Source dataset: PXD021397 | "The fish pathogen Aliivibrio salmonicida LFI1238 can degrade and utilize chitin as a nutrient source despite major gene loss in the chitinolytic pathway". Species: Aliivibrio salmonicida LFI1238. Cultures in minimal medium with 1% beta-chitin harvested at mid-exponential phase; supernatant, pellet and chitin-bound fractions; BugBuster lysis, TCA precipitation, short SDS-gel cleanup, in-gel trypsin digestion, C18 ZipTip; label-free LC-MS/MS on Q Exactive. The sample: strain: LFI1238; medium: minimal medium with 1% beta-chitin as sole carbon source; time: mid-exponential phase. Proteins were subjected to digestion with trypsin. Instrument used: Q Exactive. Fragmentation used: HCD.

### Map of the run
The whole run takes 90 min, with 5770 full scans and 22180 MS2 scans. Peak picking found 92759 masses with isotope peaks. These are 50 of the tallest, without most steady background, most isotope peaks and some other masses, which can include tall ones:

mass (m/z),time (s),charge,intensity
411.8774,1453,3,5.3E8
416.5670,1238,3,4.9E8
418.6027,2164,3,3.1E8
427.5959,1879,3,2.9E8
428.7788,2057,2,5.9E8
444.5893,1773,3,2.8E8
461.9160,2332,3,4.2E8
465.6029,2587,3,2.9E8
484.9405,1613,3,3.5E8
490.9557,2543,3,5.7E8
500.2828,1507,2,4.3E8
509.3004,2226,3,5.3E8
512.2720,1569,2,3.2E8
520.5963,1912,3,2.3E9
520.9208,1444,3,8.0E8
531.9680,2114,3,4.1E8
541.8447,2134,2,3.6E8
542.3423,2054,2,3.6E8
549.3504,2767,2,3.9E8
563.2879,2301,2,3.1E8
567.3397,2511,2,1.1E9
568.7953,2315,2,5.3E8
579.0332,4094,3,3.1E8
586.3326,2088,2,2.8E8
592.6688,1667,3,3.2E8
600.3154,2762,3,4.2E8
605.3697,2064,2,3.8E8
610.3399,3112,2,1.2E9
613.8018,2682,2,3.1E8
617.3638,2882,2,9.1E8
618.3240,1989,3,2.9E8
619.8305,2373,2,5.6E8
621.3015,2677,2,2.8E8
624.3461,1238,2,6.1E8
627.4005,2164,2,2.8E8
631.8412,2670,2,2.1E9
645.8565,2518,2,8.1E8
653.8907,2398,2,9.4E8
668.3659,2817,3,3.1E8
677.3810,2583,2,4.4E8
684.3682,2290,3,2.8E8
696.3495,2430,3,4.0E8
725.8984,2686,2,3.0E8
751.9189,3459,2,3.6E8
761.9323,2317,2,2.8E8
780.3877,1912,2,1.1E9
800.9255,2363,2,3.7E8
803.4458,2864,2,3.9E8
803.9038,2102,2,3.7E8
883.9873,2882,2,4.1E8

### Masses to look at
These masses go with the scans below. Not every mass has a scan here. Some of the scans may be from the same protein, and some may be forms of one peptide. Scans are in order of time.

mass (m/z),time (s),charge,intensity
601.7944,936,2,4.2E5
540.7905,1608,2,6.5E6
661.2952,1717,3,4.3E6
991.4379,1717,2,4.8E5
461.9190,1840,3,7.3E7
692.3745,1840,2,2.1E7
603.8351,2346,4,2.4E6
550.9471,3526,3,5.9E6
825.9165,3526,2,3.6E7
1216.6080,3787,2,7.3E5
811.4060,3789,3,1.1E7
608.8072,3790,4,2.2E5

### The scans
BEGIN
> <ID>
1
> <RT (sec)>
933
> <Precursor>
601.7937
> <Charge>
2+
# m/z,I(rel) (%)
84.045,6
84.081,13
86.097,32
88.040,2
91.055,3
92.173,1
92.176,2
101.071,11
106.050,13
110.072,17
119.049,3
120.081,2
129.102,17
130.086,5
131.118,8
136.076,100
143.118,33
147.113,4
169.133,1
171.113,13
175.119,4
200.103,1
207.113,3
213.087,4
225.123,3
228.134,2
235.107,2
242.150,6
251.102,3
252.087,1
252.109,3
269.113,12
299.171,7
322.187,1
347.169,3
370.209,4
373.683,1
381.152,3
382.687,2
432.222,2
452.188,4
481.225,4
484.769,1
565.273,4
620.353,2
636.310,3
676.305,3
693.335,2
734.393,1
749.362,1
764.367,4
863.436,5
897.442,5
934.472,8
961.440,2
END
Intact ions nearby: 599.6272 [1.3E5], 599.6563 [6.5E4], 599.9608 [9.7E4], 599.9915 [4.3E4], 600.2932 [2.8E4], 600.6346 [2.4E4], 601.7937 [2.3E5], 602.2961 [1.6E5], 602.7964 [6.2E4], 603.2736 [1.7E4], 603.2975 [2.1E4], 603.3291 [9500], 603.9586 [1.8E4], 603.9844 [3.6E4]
Annotation:
84.045 → imm(E-H2O)
86.097 → imm(L/I)
88.040 → y1-H2O
101.071 → imm(Q)
106.050 → y1
110.072 → imm(H)
136.076 → imm(Y)
143.118 → a2
171.113 → b2
200.103 → internal QA
207.113 → internal AY-CO
228.134 → internal VQ
235.107 → internal AY
251.102 → y2-H2O
252.109 → internal HN
269.113 → y2
299.171 → b3
322.187 → internal AIH
370.209 → b4
381.152 → internal HNE
432.222 → b8++
452.188 → internal HNEA
620.353 → b6
734.393 → b7
863.436 → b8
934.472 → b9
Assignment: AVQAIHNEAYS, high, 99%

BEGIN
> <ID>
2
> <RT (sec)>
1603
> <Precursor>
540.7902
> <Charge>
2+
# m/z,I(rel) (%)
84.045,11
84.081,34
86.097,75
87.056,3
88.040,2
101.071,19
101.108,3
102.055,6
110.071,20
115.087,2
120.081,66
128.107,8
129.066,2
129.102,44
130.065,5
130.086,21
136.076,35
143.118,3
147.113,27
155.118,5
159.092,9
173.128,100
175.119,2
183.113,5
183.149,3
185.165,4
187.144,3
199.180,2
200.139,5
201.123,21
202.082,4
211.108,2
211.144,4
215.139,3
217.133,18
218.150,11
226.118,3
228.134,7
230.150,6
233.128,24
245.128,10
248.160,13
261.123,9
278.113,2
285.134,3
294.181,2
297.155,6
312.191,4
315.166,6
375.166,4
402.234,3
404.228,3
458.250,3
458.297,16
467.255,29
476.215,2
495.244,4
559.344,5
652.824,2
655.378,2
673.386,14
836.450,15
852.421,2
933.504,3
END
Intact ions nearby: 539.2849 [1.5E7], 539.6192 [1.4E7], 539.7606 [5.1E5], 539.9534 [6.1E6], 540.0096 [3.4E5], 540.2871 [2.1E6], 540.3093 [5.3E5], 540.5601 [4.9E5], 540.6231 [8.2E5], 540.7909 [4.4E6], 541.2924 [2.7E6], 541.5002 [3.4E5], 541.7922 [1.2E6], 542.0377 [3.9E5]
Annotation:
84.081 → imm(K-NH3)
86.097 → imm(L/I)
87.056 → imm(N)
101.108 → imm(K)
120.081 → imm(F)
129.102 → y1-H2O
130.086 → y1-NH3
136.076 → imm(Y)
147.113 → y1
183.149 → internal PL-CO
187.144 → internal LT-CO
211.144 → internal PL
215.139 → internal LT
217.133 → a2
230.150 → y2-H2O
233.128 → internal PY-CO
245.128 → b2
248.160 → y2
261.123 → internal PY
278.113 → internal YN
294.181 → internal TPL-H2O
312.191 → internal TPL
375.166 → internal PYN
458.250 → y8-H2O++
458.297 → y4
467.255 → y8++
476.215 → internal PYNT
559.344 → y5
655.378 → y6-H2O
673.386 → y6
836.450 → y7
933.504 → y8
Assignment: FPYNTPLTK, high, 99%

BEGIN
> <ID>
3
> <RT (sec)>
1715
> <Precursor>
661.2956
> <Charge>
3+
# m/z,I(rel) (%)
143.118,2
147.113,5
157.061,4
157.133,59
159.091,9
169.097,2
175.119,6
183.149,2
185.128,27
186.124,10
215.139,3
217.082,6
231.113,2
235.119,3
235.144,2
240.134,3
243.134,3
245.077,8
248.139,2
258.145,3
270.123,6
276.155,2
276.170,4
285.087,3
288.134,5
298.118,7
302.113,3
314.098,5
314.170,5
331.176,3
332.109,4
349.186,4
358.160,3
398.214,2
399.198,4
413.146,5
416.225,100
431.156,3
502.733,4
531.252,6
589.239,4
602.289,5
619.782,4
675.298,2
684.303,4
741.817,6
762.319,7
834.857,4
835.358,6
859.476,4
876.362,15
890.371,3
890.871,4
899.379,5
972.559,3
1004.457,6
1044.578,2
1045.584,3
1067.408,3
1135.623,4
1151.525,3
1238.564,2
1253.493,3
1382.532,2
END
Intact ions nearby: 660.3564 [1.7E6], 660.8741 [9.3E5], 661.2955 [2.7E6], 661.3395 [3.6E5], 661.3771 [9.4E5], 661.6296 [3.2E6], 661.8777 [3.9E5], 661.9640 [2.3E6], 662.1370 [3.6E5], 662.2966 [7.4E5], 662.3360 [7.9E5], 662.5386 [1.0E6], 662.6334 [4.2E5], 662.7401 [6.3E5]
Annotation:
157.133 → a2
159.091 → imm(W)
175.119 → y1
185.128 → b2
215.139 → internal IE-CO
217.082 → internal ES
243.134 → internal IE
245.077 → internal DE
276.170 → internal FK
302.113 → internal WD
314.098 → internal DES-H2O
314.170 → b3
332.109 → internal DES
398.214 → y4-H2O
399.198 → y4-NH3
413.146 → internal EWD-H2O
416.225 → y4
431.156 → internal EWD
502.733 → y9++
531.252 → y5
602.289 → y6
619.782 → y11++
675.298 → y12-H2O++
684.303 → y12++
741.817 → y13++
762.319 → y7
834.857 → y14++
835.358 → y14++ isotope
876.362 → y8
890.371 → y15-H2O++
890.871 → y15-NH3++
899.379 → y15++
1004.457 → y9
1151.525 → y10
1238.564 → y11
Assignment: AIEWDESFKNC(+57.02)ADPSGR, high, 99%

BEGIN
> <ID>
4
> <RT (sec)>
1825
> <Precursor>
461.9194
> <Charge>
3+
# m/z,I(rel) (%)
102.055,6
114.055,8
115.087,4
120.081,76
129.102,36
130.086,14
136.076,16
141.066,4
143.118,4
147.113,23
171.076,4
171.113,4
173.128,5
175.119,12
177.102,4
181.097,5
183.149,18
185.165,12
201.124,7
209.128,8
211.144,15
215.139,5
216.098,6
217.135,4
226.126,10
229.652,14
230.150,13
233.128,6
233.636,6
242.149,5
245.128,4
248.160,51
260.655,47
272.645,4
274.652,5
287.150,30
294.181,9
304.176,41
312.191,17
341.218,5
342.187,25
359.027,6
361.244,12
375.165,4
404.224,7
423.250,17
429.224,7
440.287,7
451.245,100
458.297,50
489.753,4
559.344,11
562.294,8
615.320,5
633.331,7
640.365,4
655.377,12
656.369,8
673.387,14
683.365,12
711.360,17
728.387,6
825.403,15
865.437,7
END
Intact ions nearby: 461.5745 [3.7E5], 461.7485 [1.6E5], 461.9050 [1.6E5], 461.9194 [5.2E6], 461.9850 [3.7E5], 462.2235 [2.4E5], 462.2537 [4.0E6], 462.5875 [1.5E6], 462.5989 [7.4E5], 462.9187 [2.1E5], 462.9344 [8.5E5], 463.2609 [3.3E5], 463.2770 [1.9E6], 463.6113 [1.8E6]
Against scan 2, this peptide measures about 303.17 Da heavier. Shared peaks include scan 2's y1, y2, y4, y5 and y6.
Annotation:
120.081 → imm(F)
129.102 → y1-H2O
130.086 → y1-NH3
136.076 → imm(Y)
147.113 → y1
183.149 → internal PL-CO
211.144 → internal PL
215.139 → internal LT
216.098 → internal NT
217.135 → internal FP-CO
226.126 → b3++
229.652 → y4++
230.150 → y2-H2O
245.128 → internal FP
248.160 → y2
274.652 → b4++
287.150 → b2-NH3
294.181 → internal TPL-H2O
304.176 → b2
312.191 → internal TPL
361.244 → y3
375.165 → internal PYN
423.250 → a3
440.287 → y4-H2O
451.245 → b3
458.297 → y4
559.344 → y5
655.377 → y6-H2O
673.387 → y6
683.365 → a5
711.360 → b5
825.403 → b6
Assignment: FRFPYNTPLTK, high, 99%

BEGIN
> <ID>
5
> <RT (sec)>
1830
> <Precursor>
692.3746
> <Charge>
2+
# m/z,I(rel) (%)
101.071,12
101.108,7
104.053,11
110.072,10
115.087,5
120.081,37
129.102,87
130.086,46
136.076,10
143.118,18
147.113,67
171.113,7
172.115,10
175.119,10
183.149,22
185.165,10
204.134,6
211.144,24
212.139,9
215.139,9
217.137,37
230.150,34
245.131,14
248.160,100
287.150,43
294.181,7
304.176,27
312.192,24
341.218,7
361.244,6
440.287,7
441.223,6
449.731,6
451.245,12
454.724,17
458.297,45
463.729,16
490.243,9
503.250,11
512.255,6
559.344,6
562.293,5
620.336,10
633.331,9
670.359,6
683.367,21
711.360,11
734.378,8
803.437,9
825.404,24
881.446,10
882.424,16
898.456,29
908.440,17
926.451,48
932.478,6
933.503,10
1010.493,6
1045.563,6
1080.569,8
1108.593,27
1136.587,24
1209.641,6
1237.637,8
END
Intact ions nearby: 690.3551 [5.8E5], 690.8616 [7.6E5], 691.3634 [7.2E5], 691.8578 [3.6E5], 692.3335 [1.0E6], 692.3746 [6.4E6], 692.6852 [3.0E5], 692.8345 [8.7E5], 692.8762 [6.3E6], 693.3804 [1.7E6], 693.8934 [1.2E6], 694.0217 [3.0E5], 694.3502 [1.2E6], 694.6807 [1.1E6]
The same neutral mass as scan 4, in a different charge state and at about the same time. The peaks in common include scan 4's b3, b5, b6, y1, y2, y3, y4 and y5.
Annotation:
101.108 → imm(K)
120.081 → imm(F)
129.102 → y1-H2O
130.086 → y1-NH3
136.076 → imm(Y)
147.113 → y1
183.149 → internal PL-CO
211.144 → internal PL
215.139 → internal LT
230.150 → y2-H2O
248.160 → y2
287.150 → b2-NH3
294.181 → internal TPL-H2O
304.176 → b2
312.192 → internal TPL
361.244 → y3
440.287 → y4-H2O
451.245 → b3
454.724 → b7-H2O++
458.297 → y4
463.729 → b7++
503.250 → b8-H2O++
512.255 → b8++
559.344 → y5
683.367 → p-H2O++
711.360 → b5
825.404 → b6
898.456 → a7
908.440 → b7-H2O
926.451 → b7
933.503 → y8
1080.569 → y9
1108.593 → a9
1136.587 → b9
1209.641 → a10
1237.637 → b10
Assignment: FRFPYNTPLTK, high, 99%

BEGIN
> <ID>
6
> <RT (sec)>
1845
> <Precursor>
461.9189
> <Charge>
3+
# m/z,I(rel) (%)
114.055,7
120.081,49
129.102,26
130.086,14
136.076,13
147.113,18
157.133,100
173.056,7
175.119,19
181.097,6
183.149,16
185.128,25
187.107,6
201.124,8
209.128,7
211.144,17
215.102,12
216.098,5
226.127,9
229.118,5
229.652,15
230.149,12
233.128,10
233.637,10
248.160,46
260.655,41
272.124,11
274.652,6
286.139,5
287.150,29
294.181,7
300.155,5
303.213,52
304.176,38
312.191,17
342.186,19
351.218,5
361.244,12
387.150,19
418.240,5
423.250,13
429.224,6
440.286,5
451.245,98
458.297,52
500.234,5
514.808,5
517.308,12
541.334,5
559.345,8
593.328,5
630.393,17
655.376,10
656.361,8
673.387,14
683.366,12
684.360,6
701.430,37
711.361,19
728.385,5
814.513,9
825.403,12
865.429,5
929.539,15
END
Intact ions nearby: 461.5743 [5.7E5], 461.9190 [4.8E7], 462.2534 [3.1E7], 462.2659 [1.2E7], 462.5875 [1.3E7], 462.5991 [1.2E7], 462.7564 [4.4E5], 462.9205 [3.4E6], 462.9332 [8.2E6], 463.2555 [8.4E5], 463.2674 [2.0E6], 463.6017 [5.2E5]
The same neutral mass as scan 5, at another charge and at about the same time. Recurring here: scan 5's b3, b5, b6, y1, y2, y3, y4 and y5.
Annotation:
120.081 → imm(F)
129.102 → y1-H2O
130.086 → y1-NH3
136.076 → imm(Y)
147.113 → y1
183.149 → internal PL-CO
211.144 → internal PL
216.098 → internal NT
226.127 → b3++
229.652 → y4++
230.149 → y2-H2O
248.160 → y2
274.652 → b4++
287.150 → b2-NH3
294.181 → internal TPL-H2O
304.176 → b2
312.191 → internal TPL
361.244 → y3
423.250 → a3
440.286 → y4-H2O
451.245 → b3
458.297 → y4
541.334 → y5-H2O
559.345 → y5
655.376 → y6-H2O
656.361 → y6-NH3
673.387 → y6
683.366 → a5
711.361 → b5
825.403 → b6
Assignment: FRFPYNTPLTK, high, 99%
Another precursor seems to contribute: ALGDVDIAIVDKR [z=3] - y1 175.119, b2 185.128, y2 303.213, y3 418.240, y4 517.308, y5 630.393, b7 684.360, y6 701.430, y7 814.513, y8 929.539

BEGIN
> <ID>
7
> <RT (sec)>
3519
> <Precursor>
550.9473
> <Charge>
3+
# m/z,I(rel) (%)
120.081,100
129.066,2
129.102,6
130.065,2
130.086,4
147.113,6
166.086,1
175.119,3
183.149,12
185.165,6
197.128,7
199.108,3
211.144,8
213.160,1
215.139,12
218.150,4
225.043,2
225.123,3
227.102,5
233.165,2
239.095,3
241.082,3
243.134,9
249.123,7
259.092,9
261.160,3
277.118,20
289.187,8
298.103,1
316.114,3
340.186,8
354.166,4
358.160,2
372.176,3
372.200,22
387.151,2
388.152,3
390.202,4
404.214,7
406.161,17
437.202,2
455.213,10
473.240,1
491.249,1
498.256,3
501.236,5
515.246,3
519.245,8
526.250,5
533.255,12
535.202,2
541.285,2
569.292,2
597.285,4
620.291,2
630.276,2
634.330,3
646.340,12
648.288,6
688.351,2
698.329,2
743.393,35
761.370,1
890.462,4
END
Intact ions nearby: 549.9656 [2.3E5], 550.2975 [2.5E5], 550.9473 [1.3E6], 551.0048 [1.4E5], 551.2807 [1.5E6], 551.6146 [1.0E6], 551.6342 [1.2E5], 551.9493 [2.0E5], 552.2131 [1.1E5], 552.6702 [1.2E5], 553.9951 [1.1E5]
Annotation:
120.081 → imm(F)
129.102 → y1-H2O
130.086 → y1-NH3
147.113 → y1
183.149 → internal PL-CO
211.144 → internal PL
215.139 → a2
218.150 → y2
225.123 → b2-H2O
233.165 → internal IF-CO
241.082 → internal EE-H2O
243.134 → b2
249.123 → internal FE-CO
259.092 → internal EE
261.160 → internal IF
277.118 → internal FE
289.187 → y3
298.103 → internal EDA-H2O
316.114 → internal EDA
340.186 → internal PLE
354.166 → internal EEL-H2O
358.160 → internal LED
372.176 → internal EEL
372.200 → y7++
387.151 → internal EDAA
388.152 → internal FEE-H2O
390.202 → b3
404.214 → y4
406.161 → internal FEE
455.213 → internal PLED
491.249 → a4
501.236 → b4-H2O
515.246 → y5-H2O
519.245 → b4
526.250 → internal PLEDA
533.255 → y5
597.285 → internal PLEDAA
620.291 → a5
630.276 → b5-H2O
646.340 → y6
648.288 → b5
743.393 → y7
761.370 → b6
890.462 → y8
Assignment: EIFEELFPLEDAAK, high, 99%

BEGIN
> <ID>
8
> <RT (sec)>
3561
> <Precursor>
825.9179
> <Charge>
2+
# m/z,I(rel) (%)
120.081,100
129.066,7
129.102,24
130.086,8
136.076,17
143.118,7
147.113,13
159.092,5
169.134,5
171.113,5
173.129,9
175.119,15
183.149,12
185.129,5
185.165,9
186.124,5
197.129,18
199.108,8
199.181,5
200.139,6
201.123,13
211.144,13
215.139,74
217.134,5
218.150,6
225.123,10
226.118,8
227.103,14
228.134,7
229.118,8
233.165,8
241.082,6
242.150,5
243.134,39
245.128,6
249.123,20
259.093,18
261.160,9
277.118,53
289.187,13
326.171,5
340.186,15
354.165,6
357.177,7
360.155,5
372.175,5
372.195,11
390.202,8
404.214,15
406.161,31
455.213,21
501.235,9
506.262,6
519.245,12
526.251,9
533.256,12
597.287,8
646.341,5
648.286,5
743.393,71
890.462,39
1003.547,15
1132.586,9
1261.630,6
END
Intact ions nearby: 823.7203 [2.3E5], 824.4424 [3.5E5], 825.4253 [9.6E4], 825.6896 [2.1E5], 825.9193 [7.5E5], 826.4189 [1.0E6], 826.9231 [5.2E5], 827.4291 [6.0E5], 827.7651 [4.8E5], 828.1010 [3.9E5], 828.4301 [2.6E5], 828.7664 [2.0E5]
Same neutral mass as scan 7, in a different charge state. The peaks in common include scan 7's y1, y2, y3, y4, y5, y6, y7 and y8.
Annotation:
120.081 → imm(F)
129.102 → y1-H2O
130.086 → y1-NH3
147.113 → y1
183.149 → internal PL-CO
200.139 → y2-H2O
201.123 → y2-NH3
211.144 → internal PL
215.139 → a2
217.134 → internal FP-CO
218.150 → y2
225.123 → b2-H2O
233.165 → internal IF-CO
241.082 → internal EE-H2O
243.134 → b2
245.128 → internal FP
249.123 → internal FE-CO
259.093 → internal EE
261.160 → internal IF
277.118 → internal FE
289.187 → y3
340.186 → internal PLE
354.165 → internal EEL-H2O
372.175 → internal EEL
390.202 → b3
404.214 → y4
406.161 → internal FEE
455.213 → internal PLED
501.235 → b4-H2O
519.245 → b4
526.251 → internal PLEDA
533.256 → y5
597.287 → internal PLEDAA
646.341 → y6
648.286 → b5
743.393 → y7
890.462 → y8
1003.547 → y9
1132.586 → y10
1261.630 → y11
Assignment: EIFEELFPLEDAAK, high, 99%

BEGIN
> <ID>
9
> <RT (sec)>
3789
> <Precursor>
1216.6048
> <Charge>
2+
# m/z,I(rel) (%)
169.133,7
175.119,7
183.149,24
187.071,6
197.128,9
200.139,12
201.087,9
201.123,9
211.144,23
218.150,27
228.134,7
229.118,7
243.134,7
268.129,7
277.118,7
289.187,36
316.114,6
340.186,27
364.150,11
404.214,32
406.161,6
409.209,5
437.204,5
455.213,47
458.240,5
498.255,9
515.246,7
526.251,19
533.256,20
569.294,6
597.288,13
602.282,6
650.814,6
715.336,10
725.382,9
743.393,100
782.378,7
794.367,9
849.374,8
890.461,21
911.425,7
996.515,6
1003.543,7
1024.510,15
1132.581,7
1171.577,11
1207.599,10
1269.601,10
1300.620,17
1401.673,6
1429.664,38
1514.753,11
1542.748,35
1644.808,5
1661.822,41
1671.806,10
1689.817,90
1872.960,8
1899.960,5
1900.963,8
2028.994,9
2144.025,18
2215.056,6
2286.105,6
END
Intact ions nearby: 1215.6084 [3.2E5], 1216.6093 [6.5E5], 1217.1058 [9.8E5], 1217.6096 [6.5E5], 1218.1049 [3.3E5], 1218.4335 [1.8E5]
Against scan 8, this peptide measures about 781.37 Da heavier. Recurring here: scan 8's y2, y3, y4, y5, y7, y8, y9 and y10. Moved by the same mass: that scan's b2 to 1024.510 (b8 here), b3 to 1171.577 (b9 here), b4 to 1300.620 (b10 here), b5 to 1429.664 (b11 here).
Annotation:
183.149 → internal PL-CO
187.071 → internal DA
200.139 → y2-H2O
201.087 → b2
201.123 → y2-NH3
211.144 → internal PL
218.150 → y2
243.134 → internal EI
277.118 → internal FE
289.187 → y3
316.114 → internal EDA
340.186 → internal PLE
364.150 → b3
404.214 → y4
406.161 → internal FEE
455.213 → internal PLED
515.246 → y5-H2O
526.251 → internal PLEDA
533.256 → y5
597.288 → internal PLEDAA
650.814 → b10++
715.336 → b11++
725.382 → y7-H2O
743.393 → y7
782.378 → b6
890.461 → y8
911.425 → b7
996.515 → a8
1003.543 → y9
1024.510 → b8
1132.581 → y10
1171.577 → b9
1207.599 → p-H2O++
1300.620 → b10
1401.673 → a11
1429.664 → b11
1514.753 → a12
1542.748 → b12
1661.822 → a13
1671.806 → b13-H2O
1689.817 → b13
1899.960 → b15
1900.963 → b15 isotope
2028.994 → b16
2144.025 → b17
2215.056 → b18
2286.105 → b19
Assignment: EAYVYREIFEELFPLEDAAK, high, 98%

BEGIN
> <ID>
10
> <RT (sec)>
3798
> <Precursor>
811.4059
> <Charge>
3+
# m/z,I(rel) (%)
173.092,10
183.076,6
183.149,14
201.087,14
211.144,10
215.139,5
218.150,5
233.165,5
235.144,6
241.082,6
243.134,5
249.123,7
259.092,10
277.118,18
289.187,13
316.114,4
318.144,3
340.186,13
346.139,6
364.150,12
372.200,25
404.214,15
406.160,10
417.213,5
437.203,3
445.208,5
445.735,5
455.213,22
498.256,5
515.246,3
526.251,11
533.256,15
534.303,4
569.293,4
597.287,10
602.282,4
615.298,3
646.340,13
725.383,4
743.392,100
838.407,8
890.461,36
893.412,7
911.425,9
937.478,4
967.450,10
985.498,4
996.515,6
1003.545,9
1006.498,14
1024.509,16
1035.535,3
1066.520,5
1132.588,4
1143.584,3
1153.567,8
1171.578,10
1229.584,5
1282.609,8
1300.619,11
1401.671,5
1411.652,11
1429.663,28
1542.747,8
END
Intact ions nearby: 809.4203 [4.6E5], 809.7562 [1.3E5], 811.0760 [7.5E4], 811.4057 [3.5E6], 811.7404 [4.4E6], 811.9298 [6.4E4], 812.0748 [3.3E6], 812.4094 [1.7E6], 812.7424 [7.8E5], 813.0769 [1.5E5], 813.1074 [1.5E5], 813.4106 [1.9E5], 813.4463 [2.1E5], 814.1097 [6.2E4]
The same neutral mass as scan 9, in a different charge state and at about the same time. The peaks in common include that scan's y2, y3, y4, y5, y7, y8, y9 and y10.
Annotation:
173.092 → a2
183.076 → b2-H2O
183.149 → internal PL-CO
201.087 → b2
211.144 → internal PL
215.139 → internal EI-CO
218.150 → y2
241.082 → internal EE-H2O
243.134 → internal EI
249.123 → internal FE-CO
259.092 → internal EE
277.118 → internal FE
289.187 → y3
316.114 → internal EDA
340.186 → internal PLE
346.139 → b3-H2O
364.150 → b3
372.200 → y7++
404.214 → y4
406.160 → internal FEE
445.208 → b4-H2O
445.735 → y8++
455.213 → internal PLED
515.246 → y5-H2O
526.251 → internal PLEDA
533.256 → y5
597.287 → internal PLEDAA
646.340 → y6
725.383 → y7-H2O
743.392 → y7
890.461 → y8
893.412 → b7-H2O
911.425 → b7
985.498 → y16++
996.515 → a8
1003.545 → y9
1006.498 → b8-H2O
1024.509 → b8
1132.588 → y10
1143.584 → a9
1153.567 → b9-H2O
1171.578 → b9
1282.609 → b10-H2O
1300.619 → b10
1401.671 → a11
1411.652 → b11-H2O
1429.663 → b11
1542.747 → b12
Assignment: EAYVYREIFEELFPLEDAAK, high, 99%

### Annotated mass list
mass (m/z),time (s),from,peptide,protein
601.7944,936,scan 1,AVQAIHNEAYS,asnB
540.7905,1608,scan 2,FPYNTPLTK,asnB
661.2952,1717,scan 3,AIEWDESFKNC(+57.02)ADPSGR,asnB
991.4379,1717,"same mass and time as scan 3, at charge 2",AIEWDESFKNC(+57.02)ADPSGR,asnB
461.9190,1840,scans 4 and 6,FRFPYNTPLTK,asnB
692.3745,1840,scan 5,FRFPYNTPLTK,asnB
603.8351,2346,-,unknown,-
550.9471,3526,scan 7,EIFEELFPLEDAAK,asnB
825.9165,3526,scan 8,EIFEELFPLEDAAK,asnB
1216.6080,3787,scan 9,EAYVYREIFEELFPLEDAAK,asnB
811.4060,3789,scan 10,EAYVYREIFEELFPLEDAAK,asnB
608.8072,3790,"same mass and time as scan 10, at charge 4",EAYVYREIFEELFPLEDAAK,asnB

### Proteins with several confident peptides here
- Scans 1, 2, 3, 4, 5, 6, 7, 8, 9 and 10: 6 peptides of asparagine synthase (glutamine-hydrolyzing) (asnB, B6EHL2). These scans cover residues 483-513 and 528-555 of its 555 residues.